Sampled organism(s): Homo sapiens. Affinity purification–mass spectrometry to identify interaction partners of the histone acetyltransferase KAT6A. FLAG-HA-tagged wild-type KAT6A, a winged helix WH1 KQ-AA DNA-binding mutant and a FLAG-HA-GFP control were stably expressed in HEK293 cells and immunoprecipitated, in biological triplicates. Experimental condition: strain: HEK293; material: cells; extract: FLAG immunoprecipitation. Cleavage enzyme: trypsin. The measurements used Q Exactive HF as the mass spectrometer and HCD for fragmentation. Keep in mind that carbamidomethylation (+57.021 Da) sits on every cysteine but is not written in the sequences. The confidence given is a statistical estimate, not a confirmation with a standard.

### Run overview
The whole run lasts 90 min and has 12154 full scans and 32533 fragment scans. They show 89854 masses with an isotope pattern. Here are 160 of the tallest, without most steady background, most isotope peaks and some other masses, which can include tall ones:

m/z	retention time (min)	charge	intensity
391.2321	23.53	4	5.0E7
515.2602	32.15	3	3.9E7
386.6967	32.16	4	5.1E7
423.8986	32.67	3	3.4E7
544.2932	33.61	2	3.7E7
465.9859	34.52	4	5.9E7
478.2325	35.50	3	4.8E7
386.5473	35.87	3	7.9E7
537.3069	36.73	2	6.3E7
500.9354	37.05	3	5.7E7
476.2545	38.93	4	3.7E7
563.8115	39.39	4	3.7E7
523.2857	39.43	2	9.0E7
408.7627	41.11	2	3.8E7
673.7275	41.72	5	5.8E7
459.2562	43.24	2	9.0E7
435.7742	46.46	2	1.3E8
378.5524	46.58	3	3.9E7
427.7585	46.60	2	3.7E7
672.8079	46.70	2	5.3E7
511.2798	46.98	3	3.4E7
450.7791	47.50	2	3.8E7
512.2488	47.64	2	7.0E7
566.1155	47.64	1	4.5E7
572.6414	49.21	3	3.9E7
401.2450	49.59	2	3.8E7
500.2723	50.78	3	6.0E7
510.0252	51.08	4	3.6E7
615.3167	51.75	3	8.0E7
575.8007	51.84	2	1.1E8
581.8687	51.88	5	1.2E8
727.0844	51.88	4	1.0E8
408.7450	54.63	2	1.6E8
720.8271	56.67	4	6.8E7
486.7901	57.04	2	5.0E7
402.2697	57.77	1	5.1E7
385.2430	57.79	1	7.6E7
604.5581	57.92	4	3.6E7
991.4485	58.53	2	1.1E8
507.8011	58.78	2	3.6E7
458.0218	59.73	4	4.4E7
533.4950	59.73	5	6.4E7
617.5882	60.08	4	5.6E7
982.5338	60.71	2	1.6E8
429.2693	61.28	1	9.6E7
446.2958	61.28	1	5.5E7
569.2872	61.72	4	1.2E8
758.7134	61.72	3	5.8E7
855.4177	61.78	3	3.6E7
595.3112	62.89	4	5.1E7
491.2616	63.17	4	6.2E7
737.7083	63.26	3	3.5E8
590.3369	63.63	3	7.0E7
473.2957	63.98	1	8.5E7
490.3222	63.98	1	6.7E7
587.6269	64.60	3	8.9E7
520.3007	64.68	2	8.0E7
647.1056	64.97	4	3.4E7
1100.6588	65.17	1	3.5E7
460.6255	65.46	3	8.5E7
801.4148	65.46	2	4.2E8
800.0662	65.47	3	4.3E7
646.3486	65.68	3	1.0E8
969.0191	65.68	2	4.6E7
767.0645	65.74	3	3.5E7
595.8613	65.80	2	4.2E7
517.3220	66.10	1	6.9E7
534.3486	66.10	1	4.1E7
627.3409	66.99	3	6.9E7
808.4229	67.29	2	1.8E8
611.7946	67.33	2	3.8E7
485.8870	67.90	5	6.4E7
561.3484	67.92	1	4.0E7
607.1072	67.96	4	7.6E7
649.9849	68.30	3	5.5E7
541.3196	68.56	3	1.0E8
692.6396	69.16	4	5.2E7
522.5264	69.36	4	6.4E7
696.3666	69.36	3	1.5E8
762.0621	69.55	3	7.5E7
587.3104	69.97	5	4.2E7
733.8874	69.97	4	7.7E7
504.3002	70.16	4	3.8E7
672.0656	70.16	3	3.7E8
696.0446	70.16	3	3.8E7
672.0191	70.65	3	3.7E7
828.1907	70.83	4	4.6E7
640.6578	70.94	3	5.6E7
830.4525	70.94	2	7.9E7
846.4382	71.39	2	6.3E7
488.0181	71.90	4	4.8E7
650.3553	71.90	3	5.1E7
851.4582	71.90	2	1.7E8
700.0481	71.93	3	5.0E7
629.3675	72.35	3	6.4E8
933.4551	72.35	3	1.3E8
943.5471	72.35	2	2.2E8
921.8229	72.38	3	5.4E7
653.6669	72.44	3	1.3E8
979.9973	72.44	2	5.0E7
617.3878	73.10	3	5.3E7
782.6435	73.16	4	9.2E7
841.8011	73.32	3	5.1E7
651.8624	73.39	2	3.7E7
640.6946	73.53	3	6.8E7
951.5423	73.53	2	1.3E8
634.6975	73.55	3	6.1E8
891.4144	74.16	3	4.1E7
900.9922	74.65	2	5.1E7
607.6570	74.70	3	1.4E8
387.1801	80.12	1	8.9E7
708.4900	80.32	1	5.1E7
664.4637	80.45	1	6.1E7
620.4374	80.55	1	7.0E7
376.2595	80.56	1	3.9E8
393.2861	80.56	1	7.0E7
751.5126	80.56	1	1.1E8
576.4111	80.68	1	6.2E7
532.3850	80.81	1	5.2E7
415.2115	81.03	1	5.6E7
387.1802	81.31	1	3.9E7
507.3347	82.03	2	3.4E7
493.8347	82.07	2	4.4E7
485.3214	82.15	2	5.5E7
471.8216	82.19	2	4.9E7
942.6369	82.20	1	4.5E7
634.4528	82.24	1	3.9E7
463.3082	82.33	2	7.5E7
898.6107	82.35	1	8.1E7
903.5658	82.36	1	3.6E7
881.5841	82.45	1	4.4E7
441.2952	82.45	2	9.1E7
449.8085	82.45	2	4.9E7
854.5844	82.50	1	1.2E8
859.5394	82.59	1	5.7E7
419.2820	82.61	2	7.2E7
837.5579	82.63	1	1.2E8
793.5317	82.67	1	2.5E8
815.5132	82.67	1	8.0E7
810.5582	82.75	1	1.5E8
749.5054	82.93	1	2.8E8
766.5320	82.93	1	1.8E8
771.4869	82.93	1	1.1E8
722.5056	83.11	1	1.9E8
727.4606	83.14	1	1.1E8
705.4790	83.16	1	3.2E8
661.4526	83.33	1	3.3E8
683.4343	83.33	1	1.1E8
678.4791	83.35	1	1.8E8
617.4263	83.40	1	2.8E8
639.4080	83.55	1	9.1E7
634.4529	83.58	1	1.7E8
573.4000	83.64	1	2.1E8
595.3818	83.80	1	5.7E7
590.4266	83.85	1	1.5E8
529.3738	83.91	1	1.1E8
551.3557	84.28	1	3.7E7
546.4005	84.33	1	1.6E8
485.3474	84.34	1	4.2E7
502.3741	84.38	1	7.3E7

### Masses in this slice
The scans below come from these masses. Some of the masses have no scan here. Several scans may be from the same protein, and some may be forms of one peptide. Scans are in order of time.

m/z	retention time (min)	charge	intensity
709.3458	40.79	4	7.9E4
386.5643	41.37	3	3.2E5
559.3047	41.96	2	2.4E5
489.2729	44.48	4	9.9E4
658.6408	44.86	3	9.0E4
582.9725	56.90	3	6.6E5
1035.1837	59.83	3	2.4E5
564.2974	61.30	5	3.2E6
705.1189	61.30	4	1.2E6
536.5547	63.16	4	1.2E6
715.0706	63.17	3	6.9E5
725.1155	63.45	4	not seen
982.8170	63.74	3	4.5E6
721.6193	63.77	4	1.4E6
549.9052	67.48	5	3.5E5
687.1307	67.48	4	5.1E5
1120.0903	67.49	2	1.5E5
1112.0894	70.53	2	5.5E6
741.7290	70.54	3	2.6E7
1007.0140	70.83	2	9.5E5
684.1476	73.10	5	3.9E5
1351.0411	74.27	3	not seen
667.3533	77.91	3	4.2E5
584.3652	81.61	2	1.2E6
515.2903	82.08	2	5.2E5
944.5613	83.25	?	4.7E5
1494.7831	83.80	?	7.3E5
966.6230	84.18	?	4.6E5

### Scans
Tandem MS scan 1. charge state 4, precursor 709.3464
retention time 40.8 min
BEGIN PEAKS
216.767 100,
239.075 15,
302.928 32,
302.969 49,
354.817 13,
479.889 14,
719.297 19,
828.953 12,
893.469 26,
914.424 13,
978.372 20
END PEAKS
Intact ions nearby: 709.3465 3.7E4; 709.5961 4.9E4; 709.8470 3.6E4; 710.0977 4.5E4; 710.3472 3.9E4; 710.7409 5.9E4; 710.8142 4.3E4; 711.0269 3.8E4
Marked peaks: 893.47 b_16 2+, 978.37 y_9, 719.30 y_6, 828.95 b_15 2+
Peptide matches:
* VTQQEKTPPPRPSPLEAGSDGCEEPK, 60%
* something unlisted, 40%

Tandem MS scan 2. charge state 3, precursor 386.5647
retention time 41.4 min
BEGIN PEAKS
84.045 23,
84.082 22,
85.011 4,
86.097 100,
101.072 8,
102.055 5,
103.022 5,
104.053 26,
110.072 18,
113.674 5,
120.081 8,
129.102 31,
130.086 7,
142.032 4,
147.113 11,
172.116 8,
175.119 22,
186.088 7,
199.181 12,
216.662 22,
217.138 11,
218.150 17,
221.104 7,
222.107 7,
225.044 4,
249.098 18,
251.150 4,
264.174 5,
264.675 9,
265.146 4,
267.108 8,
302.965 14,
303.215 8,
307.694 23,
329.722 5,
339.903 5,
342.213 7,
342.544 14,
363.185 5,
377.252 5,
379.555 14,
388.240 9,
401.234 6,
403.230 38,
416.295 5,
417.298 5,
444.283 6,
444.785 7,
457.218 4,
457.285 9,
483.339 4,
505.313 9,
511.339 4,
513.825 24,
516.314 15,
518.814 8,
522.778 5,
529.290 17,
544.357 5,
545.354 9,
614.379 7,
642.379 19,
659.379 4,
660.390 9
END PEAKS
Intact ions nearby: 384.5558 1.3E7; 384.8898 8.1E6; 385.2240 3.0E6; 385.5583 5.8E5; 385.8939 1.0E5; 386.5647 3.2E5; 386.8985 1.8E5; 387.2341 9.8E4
Marked peaks: 86.10 L/I immonium, 403.23 y_4, 129.10 y_1-H2O, 104.05 M immonium, 513.83 y_9 2+, 84.05 Q-NH3 immonium, 84.08 K-NH3 immonium, 642.38 b_5, 529.29 b_4, 218.15 y_2, 516.31 y_5, 217.14 a_2, 147.11 y_1, 457.29 y_8 2+, 505.31 y_9-NH3 2+, 101.07 Q immonium, 186.09 int GQ, 614.38 a_5, 130.09 y_1-NH3, 401.23 b_3, 511.34 int LRQI, 265.15 b_4 2+
Peptide matches:
* MLRQIIGQAK, 99%

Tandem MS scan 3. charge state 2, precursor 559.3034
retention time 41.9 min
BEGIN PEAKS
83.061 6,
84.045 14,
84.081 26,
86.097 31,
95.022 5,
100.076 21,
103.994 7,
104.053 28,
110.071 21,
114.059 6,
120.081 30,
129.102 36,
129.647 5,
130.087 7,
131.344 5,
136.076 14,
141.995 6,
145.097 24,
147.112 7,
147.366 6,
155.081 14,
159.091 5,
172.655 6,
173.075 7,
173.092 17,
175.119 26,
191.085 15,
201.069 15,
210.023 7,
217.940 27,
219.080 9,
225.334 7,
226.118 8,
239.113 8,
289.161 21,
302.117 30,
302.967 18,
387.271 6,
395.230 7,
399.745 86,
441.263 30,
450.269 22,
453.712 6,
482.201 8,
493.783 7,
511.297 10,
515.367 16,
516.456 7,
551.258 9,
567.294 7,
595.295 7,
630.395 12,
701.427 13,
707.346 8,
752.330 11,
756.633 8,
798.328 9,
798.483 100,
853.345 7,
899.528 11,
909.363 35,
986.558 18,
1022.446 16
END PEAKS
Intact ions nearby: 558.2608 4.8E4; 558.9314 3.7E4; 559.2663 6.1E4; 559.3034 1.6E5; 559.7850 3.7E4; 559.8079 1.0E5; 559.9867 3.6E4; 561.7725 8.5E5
Marked peaks: 798.48 y_7, 399.75 y_7 2+, 86.10 L/I immonium, 441.26 y_8-H2O 2+, 302.12 b_3-H2O, 104.05 M immonium, 84.08 K-NH3 immonium, 175.12 y_1, 450.27 y_8 2+, 986.56 y_9, 515.37 y_4, 191.09 a_2, 201.07 b_2-H2O, 701.43 y_6, 630.40 y_5, 899.53 y_8, 219.08 b_2, 493.78 y_9 2+, 387.27 y_3
Peptide matches:
* MSTPADKVLR, 99%

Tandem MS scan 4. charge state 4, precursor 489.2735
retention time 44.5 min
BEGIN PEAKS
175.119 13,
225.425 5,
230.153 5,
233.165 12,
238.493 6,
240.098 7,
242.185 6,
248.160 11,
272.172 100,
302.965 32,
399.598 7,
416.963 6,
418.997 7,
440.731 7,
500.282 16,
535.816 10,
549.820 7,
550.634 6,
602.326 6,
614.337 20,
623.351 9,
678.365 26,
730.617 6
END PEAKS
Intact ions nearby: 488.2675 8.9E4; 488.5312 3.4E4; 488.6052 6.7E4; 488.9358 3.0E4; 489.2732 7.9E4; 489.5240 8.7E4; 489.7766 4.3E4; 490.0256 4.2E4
Marked peaks: 272.17 y_2, 678.37 b_12 2+, 614.34 b_11 2+, 500.28 y_4, 175.12 y_1, 549.82 b_10 2+, 242.19 b_2
Peptide matches:
* IKDKADRATVEQVLDPR, 90%

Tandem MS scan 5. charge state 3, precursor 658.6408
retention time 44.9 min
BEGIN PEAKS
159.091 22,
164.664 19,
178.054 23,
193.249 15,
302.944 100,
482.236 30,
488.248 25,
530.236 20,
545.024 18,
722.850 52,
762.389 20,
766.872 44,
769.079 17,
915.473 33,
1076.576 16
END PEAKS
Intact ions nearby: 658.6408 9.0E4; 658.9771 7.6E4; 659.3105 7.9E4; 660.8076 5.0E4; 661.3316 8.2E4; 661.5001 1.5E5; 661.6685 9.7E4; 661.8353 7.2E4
Marked peaks: 722.85 y_14 2+, 915.47 y_8, 488.25 y_4, 159.09 W immonium, 530.24 b_6
Peptide matches:
* GAAGWSPSSSGNPMAKPESR, 60%
* something unlisted, 40%

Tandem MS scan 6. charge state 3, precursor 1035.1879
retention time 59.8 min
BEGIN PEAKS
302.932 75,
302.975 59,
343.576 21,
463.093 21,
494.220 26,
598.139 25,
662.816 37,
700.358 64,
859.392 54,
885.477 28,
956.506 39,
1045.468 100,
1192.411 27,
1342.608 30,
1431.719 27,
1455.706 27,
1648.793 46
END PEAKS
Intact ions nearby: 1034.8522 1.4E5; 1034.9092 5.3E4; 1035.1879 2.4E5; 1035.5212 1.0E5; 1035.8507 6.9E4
Marked peaks: 1045.47 b_10, 700.36 y_7, 859.39 b_9, 956.51 y_10, 662.82 b_13-H2O 2+, 1342.61 b_13, 885.48 y_9, 1431.72 y_15, 1455.71 b_14
Peptide matches:
* RVGAGDTSDWPTVLSESSTTVAGKPEKGNGV picked at isotope +1, 60%
* something unlisted, 40%

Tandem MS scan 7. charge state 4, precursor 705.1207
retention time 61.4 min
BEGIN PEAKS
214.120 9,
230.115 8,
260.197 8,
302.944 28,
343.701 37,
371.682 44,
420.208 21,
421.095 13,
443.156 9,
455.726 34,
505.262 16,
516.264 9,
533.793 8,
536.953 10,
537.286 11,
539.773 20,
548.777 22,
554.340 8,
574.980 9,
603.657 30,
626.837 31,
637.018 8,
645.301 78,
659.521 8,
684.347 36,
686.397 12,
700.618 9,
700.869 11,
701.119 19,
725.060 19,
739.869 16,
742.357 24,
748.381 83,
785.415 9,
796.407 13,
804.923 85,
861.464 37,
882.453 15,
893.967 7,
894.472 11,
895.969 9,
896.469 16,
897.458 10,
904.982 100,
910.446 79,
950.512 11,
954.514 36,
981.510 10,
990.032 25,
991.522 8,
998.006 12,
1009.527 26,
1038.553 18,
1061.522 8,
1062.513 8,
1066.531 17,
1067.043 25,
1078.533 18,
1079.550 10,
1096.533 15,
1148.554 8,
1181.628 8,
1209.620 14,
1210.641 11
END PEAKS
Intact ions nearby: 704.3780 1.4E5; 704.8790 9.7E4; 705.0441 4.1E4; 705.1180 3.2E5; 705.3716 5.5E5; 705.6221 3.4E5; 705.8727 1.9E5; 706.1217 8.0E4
Marked peaks: 904.98 y_15 2+, 804.92 y_13 2+, 748.38 y_12 2+, 910.45 b_8, 645.30 b_5, 371.68 b_6 2+, 861.46 y_14 2+, 343.70 y_6 2+, 684.35 y_11 2+, 954.51 y_16 2+, 455.73 b_8 2+, 626.84 y_10 2+, 603.66 y_15 3+, 1009.53 b_9, 990.03 y_17 2+, 742.36 b_6, 548.78 b_10 2+, 420.21 b_7 2+, 539.77 b_10-H2O 2+, 701.12 parent-NH3 4+ isotope, 725.06 y_19 3+, 1038.55 y_18 2+, 1078.53 b_10-H2O, 1066.53 b_18 2+, 739.87 y_12-NH3 2+, 505.26 b_9 2+, 896.47 y_15-NH3 2+, 1096.53 b_10, 882.45 a_8, 1209.62 b_11, 796.41 y_13-NH3 2+, 686.40 y_6, 998.01 b_17 2+, 700.87 parent-NH3 4+, 537.29 y_13 3+ isotope, 536.95 y_13 3+, 981.51 y_17-NH3 2+, 700.62 parent-H2O 4+, 516.26 b_4, 895.97 y_15-H2O 2+, 1181.63 a_11, 533.79 y_9 2+
Peptide matches:
* VRMEEPPAVSLLQDWSRHPQGTKR, 99%

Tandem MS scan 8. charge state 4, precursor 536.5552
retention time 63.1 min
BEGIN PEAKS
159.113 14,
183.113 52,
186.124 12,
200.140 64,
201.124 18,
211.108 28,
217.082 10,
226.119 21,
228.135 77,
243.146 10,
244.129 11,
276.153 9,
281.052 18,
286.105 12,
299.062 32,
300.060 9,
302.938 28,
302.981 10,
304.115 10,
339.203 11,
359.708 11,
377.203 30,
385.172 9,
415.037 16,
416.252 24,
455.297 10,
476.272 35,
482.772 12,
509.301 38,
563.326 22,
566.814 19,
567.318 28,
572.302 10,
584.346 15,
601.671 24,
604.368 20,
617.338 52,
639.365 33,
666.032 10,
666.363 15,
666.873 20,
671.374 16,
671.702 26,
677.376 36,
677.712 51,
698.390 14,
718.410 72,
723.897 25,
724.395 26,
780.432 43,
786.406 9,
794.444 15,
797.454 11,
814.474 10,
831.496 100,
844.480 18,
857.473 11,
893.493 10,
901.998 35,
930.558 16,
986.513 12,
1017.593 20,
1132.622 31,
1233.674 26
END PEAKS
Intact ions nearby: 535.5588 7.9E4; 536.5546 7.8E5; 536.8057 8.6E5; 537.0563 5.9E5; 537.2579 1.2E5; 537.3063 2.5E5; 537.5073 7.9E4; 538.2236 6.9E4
Marked peaks: 831.50 y_7, 228.14 b_2, 718.41 y_6, 200.14 a_2, 183.11 int VT-H2O, 617.34 y_11 2+, 677.71 y_18 3+ isotope, 780.43 y_14 2+, 509.30 y_9 2+, 677.38 y_18 3+, 902.00 y_16 2+, 476.27 y_4, 639.37 y_17 3+, 1132.62 y_10, 377.20 y_3, 567.32 b_5-NH3, 211.11 b_2-NH3, 724.40 y_13 2+ isotope, 1233.67 y_11, 723.90 y_13 2+, 416.25 y_7 2+, 601.67 y_16 3+, 563.33 y_15 3+, 1017.59 y_9, 604.37 y_5, 666.87 y_12 2+, 566.81 y_10 2+, 201.12 int VT, 844.48 y_15 2+, 930.56 y_8, 584.35 b_5, 666.36 b_18 3+, 794.44 b_7-NH3, 286.11 int TDS-H2O, 244.13 int DK, 359.71 y_6 2+, 217.08 int TD, 304.12 int TDS, 814.47 y_7-NH3, 455.30 int KLNV, 243.15 int NK, 276.15 y_2
Peptide matches:
* INLDKLNVTDSVINKVTEK, 99%

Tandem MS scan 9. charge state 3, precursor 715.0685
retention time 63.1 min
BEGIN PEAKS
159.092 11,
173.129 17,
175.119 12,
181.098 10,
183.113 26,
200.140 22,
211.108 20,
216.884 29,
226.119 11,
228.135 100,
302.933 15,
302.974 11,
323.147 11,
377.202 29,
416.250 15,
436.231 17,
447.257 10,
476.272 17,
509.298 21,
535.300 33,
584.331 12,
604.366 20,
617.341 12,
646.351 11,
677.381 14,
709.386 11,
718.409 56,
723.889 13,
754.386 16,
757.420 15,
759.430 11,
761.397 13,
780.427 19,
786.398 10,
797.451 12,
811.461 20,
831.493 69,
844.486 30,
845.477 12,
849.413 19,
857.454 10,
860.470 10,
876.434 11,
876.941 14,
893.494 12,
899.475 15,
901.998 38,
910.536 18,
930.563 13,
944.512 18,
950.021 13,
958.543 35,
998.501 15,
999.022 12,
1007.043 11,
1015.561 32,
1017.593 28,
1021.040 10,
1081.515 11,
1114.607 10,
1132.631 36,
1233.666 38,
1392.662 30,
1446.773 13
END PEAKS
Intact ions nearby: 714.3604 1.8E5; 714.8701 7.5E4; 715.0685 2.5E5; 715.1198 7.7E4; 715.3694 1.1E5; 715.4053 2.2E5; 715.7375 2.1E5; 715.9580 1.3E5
Same neutral mass as scan 8, at another charge and at about the same time. Shared peaks include scan 8's y_9 2+, y_10, y_11, y_11 2+, y_13 2+, y_14 2+, y_15 2+ and y_16 2+.
Marked peaks: 228.14 b_2, 831.49 y_7, 718.41 y_6, 902.00 y_16 2+, 1233.67 y_11, 1132.63 y_10, 958.54 y_17 2+, 1015.56 y_18 2+, 844.49 y_15 2+, 377.20 y_3, 1017.59 y_9, 200.14 a_2, 509.30 y_9 2+, 211.11 b_2-NH3, 604.37 y_5, 811.46 b_7, 780.43 y_14 2+, 910.54 b_8, 476.27 y_4, 416.25 y_7 2+, 950.02 y_17-NH3 2+, 1446.77 y_13, 723.89 y_13 2+, 930.56 y_8, 617.34 y_11 2+, 709.39 parent-NH3 3+, 1007.04 y_18-NH3 2+, 1114.61 y_10-H2O, 447.26 b_8-NH3 2+
Peptide matches:
* INLDKLNVTDSVINKVTEK, 99%

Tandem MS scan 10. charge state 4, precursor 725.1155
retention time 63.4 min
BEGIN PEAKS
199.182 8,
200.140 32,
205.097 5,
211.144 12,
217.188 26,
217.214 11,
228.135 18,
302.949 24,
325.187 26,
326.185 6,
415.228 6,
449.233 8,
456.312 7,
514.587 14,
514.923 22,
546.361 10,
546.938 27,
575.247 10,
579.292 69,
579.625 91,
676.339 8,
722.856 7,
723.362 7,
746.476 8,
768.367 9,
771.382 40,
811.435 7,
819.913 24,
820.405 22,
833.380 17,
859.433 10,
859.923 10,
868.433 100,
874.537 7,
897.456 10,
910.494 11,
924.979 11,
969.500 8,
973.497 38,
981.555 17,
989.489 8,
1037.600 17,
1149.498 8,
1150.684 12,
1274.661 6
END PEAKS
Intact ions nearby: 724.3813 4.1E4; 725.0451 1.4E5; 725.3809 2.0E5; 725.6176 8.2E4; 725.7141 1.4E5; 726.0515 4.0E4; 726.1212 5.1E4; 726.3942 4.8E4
Marked peaks: 833.38 b_7, 1037.60 y_9, 1150.68 y_10, 910.49 y_16 2+, 546.36 y_5, 575.25 b_10 2+, 1149.50 b_10, 746.48 y_7, 874.54 y_8
Peptide matches:
* LKEEDM[Oxidation]AMNAQQDNILYQTVTGLKK, 85%
* LKEEDMAM[Oxidation]NAQQDNILYQTVTGLKK, 5%

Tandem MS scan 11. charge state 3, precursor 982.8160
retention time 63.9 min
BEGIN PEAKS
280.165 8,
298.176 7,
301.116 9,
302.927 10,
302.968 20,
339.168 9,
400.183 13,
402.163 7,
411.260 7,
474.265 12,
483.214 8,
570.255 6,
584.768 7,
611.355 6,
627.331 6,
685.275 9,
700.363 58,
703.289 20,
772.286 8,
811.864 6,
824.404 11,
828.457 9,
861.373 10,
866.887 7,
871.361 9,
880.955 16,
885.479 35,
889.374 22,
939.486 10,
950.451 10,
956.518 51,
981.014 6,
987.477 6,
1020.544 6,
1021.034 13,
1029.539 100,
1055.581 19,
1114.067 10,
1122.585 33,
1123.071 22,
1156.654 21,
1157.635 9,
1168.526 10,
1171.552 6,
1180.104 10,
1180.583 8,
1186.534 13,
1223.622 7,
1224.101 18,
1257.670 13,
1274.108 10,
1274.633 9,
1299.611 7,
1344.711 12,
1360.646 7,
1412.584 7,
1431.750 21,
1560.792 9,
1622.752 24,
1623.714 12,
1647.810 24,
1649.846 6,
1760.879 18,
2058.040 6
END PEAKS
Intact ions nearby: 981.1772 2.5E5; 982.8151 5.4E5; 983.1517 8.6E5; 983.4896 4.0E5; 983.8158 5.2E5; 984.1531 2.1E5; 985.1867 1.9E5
Marked peaks: 1029.54 y_21 2+, 700.36 y_7, 956.52 y_10, 885.48 y_9, 1122.59 y_22 2+, 1647.81 y_17, 889.37 b_9, 1431.75 y_15, 1156.65 y_12, 703.29 b_8, 1055.58 y_11, 1760.88 y_18, 880.96 y_18 2+, 400.18 b_5, 1186.53 b_12, 1021.03 y_21-NH3 2+, 1257.67 y_13, 1344.71 y_14, 474.27 y_5, 824.40 y_17 2+, 1274.11 y_25 2+, 861.37 a_9, 1180.10 y_23 2+, 1114.07 y_22-NH3 2+, 1168.53 b_12-H2O, 939.49 y_10-NH3, 828.46 y_8, 1560.79 y_16, 871.36 b_9-H2O, 685.28 b_8-H2O, 301.12 int GAGD, 483.21 b_6-H2O, 280.17 int PTV-H2O, 298.18 int PTV, 411.26 int PTVL, 1223.62 y_24 2+, 1299.61 b_13, 2058.04 y_21, 1020.54 y_21-H2O 2+, 981.01 y_20 2+, 627.33 int PTVLSE, 570.26 b_7-H2O
Peptide matches:
* VGAGDTSDWPTVLSESSTTVAGKPEKGNGV, 99%

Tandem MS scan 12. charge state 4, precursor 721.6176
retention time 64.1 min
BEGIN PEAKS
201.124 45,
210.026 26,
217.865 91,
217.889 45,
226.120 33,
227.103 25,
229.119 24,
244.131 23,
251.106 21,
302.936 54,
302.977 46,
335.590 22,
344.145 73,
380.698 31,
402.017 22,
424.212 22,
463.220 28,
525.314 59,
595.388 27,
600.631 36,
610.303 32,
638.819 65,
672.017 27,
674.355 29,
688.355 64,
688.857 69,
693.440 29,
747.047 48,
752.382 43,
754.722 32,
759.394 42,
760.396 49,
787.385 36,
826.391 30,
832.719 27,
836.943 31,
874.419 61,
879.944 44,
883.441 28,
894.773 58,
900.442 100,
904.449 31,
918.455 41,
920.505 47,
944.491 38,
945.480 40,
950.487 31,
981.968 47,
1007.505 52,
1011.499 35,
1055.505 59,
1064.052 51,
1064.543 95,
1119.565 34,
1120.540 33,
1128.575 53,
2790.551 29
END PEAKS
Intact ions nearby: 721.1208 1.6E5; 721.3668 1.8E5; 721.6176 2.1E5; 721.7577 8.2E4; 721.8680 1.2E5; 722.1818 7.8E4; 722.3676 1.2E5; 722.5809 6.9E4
Marked peaks: 900.44 y_16-NH3 2+, 1128.58 y_20 2+, 1064.05 y_19 2+, 1119.57 y_20-H2O 2+, 610.30 y_11 2+, 904.45 y_8-H2O, 674.36 y_12 2+
Peptide matches:
* IHIFN[Deamidated]ERPGKDPEKPEASM[Oxidation]EVKGQK picked at isotope +2, 35%
* IHIFNERPGKDPEKPEASM[Oxidation]EVKGQK picked at isotope +3, 25%
* LASIKAEADKIYSFTDNAPSPSIGGSSR picked at isotope +1, 10%
* something unlisted, 30%

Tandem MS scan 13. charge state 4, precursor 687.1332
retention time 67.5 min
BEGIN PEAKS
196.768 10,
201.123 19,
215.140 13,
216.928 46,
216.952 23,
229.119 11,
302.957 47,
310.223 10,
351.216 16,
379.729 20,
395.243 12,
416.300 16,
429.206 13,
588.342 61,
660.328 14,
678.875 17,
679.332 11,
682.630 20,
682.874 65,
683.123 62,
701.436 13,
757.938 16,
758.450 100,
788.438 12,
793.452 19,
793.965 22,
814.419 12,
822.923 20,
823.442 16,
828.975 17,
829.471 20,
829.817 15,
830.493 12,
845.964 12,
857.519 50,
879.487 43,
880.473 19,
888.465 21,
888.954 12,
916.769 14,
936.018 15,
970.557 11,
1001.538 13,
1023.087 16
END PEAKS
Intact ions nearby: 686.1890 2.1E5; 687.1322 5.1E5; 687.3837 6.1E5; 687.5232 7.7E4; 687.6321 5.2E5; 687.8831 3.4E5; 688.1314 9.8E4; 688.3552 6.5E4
Marked peaks: 758.45 y_7, 682.87 parent-NH3 4+, 683.12 parent-NH3 4+ isotope, 588.34 y_5, 857.52 y_8, 879.49 y_17 2+, 888.47 b_17 2+, 829.47 y_24 3+, 682.63 parent-H2O 4+, 822.92 b_16 2+, 379.73 y_7 2+, 793.45 y_15 2+, 828.98 y_16 2+, 351.22 y_6 2+, 757.94 y_14 2+, 416.30 y_3, 215.14 int TL, 701.44 y_6, 429.21 b_8-H2O 2+, 814.42 b_16-NH3 2+, 229.12 b_4-H2O 2+
Peptide matches:
* QMKSEVATLTAAGKEVMLVGIGDKIR, 90%

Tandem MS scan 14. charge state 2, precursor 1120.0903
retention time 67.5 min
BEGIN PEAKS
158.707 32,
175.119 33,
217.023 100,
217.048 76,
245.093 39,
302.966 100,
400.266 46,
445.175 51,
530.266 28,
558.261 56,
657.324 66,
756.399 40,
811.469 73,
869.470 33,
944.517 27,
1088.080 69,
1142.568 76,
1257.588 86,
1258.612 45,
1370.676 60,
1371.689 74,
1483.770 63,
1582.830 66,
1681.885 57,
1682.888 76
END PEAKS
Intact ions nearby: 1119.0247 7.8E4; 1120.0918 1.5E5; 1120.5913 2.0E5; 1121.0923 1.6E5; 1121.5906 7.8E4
Marked peaks: 1257.59 y_11, 1682.89 y_15 isotope, 1142.57 y_10, 1371.69 y_12 isotope, 811.47 y_7, 1088.08 parent-CH4SO 2+, 1582.83 y_14, 657.32 b_6, 1483.77 y_13, 1370.68 y_12, 1681.89 y_15, 558.26 b_5, 445.18 b_4, 400.27 y_3, 756.40 b_7, 245.09 b_2, 175.12 y_1, 869.47 b_8
Peptide matches:
* M[Oxidation]PAEIVVLLDSEDNPSLPKR, 99%

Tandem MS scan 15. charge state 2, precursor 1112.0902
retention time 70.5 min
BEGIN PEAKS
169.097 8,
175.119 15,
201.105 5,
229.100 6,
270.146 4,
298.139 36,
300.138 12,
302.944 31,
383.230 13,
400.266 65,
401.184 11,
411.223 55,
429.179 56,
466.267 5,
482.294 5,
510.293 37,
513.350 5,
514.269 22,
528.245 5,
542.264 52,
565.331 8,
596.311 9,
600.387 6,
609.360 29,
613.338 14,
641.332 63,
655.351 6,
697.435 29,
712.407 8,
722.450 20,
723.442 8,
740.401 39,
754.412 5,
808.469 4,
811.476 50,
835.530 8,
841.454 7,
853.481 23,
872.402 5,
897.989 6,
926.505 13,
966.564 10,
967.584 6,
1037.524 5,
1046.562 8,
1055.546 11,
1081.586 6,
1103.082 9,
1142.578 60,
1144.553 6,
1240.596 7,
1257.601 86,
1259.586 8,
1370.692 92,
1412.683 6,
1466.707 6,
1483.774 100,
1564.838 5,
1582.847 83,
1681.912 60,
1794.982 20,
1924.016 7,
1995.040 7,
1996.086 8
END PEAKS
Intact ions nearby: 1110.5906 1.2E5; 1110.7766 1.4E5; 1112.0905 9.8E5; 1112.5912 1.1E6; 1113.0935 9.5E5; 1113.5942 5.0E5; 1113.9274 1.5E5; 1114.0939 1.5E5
Against scan 14, the neutral mass is about 16.00 Da lighter. Shared peaks include that scan's y_3, y_7, y_10, y_11, y_12, y_13, y_14 and y_15. Moved by the same mass: scan 14's b_2 to 229.10, b_4 to 429.18, b_5 to 542.26, b_6 to 641.33, b_7 to 740.40.
Marked peaks: 1483.77 y_13, 1370.69 y_12, 1257.60 y_11, 1582.85 y_14, 400.27 y_3, 641.33 b_6, 1681.91 y_15, 1142.58 y_10, 429.18 b_4, 411.22 int PAEI, 542.26 b_5, 811.48 y_7, 740.40 b_7, 510.29 int PAEIV, 298.14 int PAE, 697.44 y_6, 609.36 int PAEIVV, 853.48 b_8, 514.27 a_5, 1794.98 y_16, 175.12 y_1, 613.34 a_6, 926.51 y_8, 300.14 b_3, 1055.55 y_9, 401.18 a_4, 966.56 b_9, 1103.08 parent-H2O 2+, 169.10 int PA, 712.41 a_7, 1046.56 y_19 2+, 841.45 y_15 2+, 1924.02 y_17, 1240.60 y_11-NH3, 229.10 b_2, 1081.59 b_10, 600.39 y_5, 1412.68 b_13, 897.99 y_16 2+, 1564.84 y_14-H2O, 513.35 y_4, 1037.52 y_9-H2O, 201.11 a_2
Peptide matches:
* MPAEIVVLLDSEDNPSLPKR, 99%

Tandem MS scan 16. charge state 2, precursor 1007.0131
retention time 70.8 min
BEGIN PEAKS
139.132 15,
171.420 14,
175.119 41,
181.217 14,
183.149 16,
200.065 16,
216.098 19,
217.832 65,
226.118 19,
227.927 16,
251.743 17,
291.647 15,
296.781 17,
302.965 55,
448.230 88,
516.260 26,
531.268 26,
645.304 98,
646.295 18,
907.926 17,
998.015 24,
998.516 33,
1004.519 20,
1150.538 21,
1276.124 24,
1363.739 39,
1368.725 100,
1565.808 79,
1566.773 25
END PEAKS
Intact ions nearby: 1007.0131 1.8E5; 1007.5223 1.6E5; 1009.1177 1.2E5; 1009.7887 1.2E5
Marked peaks: 1368.73 y_12, 645.30 b_5, 448.23 y_3, 1565.81 b_14, 175.12 y_1, 998.52 parent-H2O 2+ isotope, 516.26 b_4, 998.02 parent-H2O 2+, 1004.52 y_8
Peptide matches:
* VRMEEPPAVSLLQDWSR, 90%

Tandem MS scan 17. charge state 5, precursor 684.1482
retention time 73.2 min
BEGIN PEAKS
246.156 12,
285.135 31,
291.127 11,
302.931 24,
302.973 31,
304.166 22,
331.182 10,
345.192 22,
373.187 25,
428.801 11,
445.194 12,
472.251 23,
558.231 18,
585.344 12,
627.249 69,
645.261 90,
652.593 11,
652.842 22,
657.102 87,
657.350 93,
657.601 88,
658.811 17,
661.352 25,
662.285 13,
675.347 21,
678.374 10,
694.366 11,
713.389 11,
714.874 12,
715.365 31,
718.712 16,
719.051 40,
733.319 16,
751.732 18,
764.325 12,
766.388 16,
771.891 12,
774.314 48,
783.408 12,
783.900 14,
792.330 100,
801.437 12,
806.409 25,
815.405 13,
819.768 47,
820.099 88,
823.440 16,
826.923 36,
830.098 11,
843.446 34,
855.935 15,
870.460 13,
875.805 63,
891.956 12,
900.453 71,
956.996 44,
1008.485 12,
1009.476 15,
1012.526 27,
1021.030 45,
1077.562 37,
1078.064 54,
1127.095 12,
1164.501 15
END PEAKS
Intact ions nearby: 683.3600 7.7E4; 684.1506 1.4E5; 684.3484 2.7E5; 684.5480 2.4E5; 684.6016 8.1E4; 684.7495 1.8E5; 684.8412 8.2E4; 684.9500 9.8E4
Marked peaks: 792.33 b_7, 645.26 b_6, 820.10 y_22 3+ isotope, 900.45 y_16 2+, 627.25 b_6-H2O, 875.81 y_24 3+, 1078.06 y_19 2+ isotope, 774.31 b_7-H2O, 819.77 y_22 3+, 1021.03 y_18 2+, 957.00 y_17 2+, 719.05 y_19 3+ isotope, 1077.56 y_19 2+, 826.92 y_15 2+, 843.45 y_23 3+, 285.14 b_2, 1012.53 y_18-NH3 2+, 661.35 y_6, 373.19 int FPAG, 472.25 int PAGFV, 304.17 int GFV, 751.73 y_20 3+, 558.23 b_5, 718.71 y_19 3+, 1164.50 b_11, 891.96 y_16-NH3 2+, 783.41 y_14 2+, 1127.10 y_20 2+, 445.19 b_8 2+, 714.87 y_13 2+, 331.18 y_6 2+
Peptide matches:
* HFTDGSFPAGFVLQLFSHTQLRGPDSKDSPK, 99%

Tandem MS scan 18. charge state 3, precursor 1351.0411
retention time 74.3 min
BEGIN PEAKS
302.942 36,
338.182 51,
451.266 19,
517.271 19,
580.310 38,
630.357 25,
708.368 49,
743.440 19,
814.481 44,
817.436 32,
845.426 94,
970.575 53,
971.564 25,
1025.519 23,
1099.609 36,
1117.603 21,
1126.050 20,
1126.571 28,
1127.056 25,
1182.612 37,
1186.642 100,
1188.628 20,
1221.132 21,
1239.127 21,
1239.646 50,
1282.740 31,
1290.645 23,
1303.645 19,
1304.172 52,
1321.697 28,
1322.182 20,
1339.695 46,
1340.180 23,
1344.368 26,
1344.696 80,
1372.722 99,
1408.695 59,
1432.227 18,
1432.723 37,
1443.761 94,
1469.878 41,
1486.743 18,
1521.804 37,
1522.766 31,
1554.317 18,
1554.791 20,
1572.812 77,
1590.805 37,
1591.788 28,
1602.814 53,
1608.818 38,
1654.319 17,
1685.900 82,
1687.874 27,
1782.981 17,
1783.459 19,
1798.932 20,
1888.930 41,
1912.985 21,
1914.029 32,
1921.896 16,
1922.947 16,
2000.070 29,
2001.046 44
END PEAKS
Marked peaks: 1186.64 y_11, 1372.72 y_12, 845.43 b_7, 1443.76 y_13, 1685.90 y_15, 1344.70 parent-NH3 3+, 1572.81 y_14, 1408.70 b_12, 1602.81 y_29 2+, 970.58 y_9, 338.18 b_3, 708.37 b_6, 814.48 y_7, 580.31 b_5, 1608.82 b_14, 1182.61 b_21 2+, 1432.72 b_25 2+ isotope, 1521.80 b_13, 1590.81 b_14-H2O, 1099.61 y_10, 817.44 a_7, 2000.07 y_18, 1591.79 b_14-NH3, 1687.87 b_15-H2O, 1344.37 parent-H2O 3+, 630.36 y_5, 1025.52 b_18 2+, 1912.99 y_17, 1221.13 y_22 2+, 1239.13 b_22 2+, 1554.79 y_14-H2O, 1126.05 b_20 2+, 1303.65 b_23 2+, 451.27 b_4, 743.44 y_6, 517.27 y_4, 1554.32 y_28 2+, 1432.23 b_25 2+
Peptide matches:
* SHILEQHPHTLDLSPSEKSNILEAWSEGVALLQDVR picked at isotope +2, 90%

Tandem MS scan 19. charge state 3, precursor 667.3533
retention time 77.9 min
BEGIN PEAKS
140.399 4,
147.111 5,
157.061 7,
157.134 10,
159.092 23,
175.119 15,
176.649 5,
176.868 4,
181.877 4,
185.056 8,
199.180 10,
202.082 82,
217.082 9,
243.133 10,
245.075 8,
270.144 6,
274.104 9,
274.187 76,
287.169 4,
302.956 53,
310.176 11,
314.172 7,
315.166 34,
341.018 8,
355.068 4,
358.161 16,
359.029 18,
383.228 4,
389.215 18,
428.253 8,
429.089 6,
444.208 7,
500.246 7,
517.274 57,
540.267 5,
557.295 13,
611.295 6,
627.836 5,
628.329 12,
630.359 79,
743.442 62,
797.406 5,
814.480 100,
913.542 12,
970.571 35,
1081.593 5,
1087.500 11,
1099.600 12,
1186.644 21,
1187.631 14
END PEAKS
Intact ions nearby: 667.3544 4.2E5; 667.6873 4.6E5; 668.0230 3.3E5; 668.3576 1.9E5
Marked peaks: 814.48 y_7, 202.08 b_2, 630.36 y_5, 274.19 y_2, 743.44 y_6, 517.27 y_4, 970.57 y_9, 315.17 b_3, 159.09 W immonium, 1186.64 y_11, 389.22 y_3, 175.12 y_1, 557.30 b_5, 628.33 b_6, 1099.60 y_10, 913.54 y_8, 1087.50 b_10, 243.13 int LE, 274.10 int SEG, 217.08 int SE, 185.06 b_2-NH3, 428.25 b_4, 500.25 y_4-NH3, 314.17 int LEA, 611.30 b_6-NH3, 1081.59 y_10-H2O, 540.27 b_5-NH3, 287.17 a_3
Peptide matches:
* SNILEAWSEGVALLQDVR, 99%

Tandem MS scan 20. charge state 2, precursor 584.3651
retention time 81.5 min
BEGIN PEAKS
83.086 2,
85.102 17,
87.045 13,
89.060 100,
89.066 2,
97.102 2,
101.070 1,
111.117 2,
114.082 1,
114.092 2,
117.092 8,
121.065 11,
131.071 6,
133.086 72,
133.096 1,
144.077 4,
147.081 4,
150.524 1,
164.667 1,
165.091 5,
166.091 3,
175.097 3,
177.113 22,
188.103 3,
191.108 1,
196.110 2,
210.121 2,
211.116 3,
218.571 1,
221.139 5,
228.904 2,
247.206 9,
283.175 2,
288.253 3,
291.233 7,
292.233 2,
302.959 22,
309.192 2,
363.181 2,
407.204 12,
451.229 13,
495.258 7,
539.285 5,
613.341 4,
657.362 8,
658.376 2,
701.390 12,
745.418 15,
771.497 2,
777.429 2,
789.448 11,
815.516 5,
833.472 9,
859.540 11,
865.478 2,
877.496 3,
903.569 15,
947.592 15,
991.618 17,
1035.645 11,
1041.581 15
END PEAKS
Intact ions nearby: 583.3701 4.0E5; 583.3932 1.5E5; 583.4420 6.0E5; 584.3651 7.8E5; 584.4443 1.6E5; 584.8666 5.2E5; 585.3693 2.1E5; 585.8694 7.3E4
Marked peaks: 613.34 y_5
Peptide matches:
* LLSLKLSHTR, 45%
* something unlisted, 55%

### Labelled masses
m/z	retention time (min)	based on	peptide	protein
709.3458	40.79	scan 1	VTQQEKTPPPRPSPLEAGSDGCEEPK (uncertain)	SPINDOC, if the peptide is right
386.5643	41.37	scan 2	MLRQIIGQAK	NDUFA4
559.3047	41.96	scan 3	MSTPADKVLR	RIOK1
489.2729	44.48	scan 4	IKDKADRATVEQVLDPR	RIOK1
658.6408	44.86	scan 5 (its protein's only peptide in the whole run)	GAAGWSPSSSGNPMAKPESR (uncertain)	THAP4, if the peptide is right (rests on one peptide)
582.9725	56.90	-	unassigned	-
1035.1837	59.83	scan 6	RVGAGDTSDWPTVLSESSTTVAGKPEKGNGV picked at isotope +1 (uncertain)	SPINDOC, if the peptide is right
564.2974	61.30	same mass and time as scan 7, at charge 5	VRMEEPPAVSLLQDWSRHPQGTKR	SPINDOC
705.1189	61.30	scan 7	VRMEEPPAVSLLQDWSRHPQGTKR	SPINDOC
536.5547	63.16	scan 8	INLDKLNVTDSVINKVTEK	RIOK1
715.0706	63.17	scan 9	INLDKLNVTDSVINKVTEK	RIOK1
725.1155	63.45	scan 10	LKEEDM[Oxidation]AMNAQQDNILYQTVTGLKK (site uncertain)	RIOK1
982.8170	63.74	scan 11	VGAGDTSDWPTVLSESSTTVAGKPEKGNGV	SPINDOC
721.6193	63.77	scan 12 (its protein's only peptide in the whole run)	IHIFN[Deamidated]ERPGKDPEKPEASM[Oxidation]EVKGQK picked at isotope +2 (only a guess)	ITIH2, if the peptide is right (rests on one peptide)
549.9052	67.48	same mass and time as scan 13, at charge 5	QMKSEVATLTAAGKEVMLVGIGDKIR	ATP5F1C
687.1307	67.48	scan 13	QMKSEVATLTAAGKEVMLVGIGDKIR	ATP5F1C
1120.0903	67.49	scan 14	M[Oxidation]PAEIVVLLDSEDNPSLPKR	SPINDOC
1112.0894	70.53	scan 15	MPAEIVVLLDSEDNPSLPKR	SPINDOC
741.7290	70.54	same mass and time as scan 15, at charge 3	MPAEIVVLLDSEDNPSLPKR	SPINDOC
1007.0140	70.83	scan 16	VRMEEPPAVSLLQDWSR	SPINDOC
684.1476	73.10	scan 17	HFTDGSFPAGFVLQLFSHTQLRGPDSKDSPK	SPINDOC
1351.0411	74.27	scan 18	SHILEQHPHTLDLSPSEKSNILEAWSEGVALLQDVR picked at isotope +2	SPINDOC
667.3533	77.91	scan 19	SNILEAWSEGVALLQDVR	SPINDOC
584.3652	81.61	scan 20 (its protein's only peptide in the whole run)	LLSLKLSHTR (only a guess)	TEKT2, if the peptide is right (rests on one peptide)
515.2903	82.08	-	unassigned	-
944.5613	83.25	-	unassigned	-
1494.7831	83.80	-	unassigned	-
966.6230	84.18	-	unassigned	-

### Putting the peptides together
- Scans 3, 4, 8, 9 and 10: 4 peptides of Serine/threonine-protein kinase RIO1 (RIOK1, Q9BRS2). These scans cover residues 105-114, 120-138, 149-165 and 450-474 of its 568 residues.
- Scans 7, 11, 14, 15, 16, 17, 18 and 19: 7 peptides of Spindlin interactor and repressor of chromatin-binding protein (SPINDOC, Q9BUA3). These scans cover residues 108-143, 171-190, 264-294 and 328-381 of its 381 residues. Scans 1 and 6 may belong here too.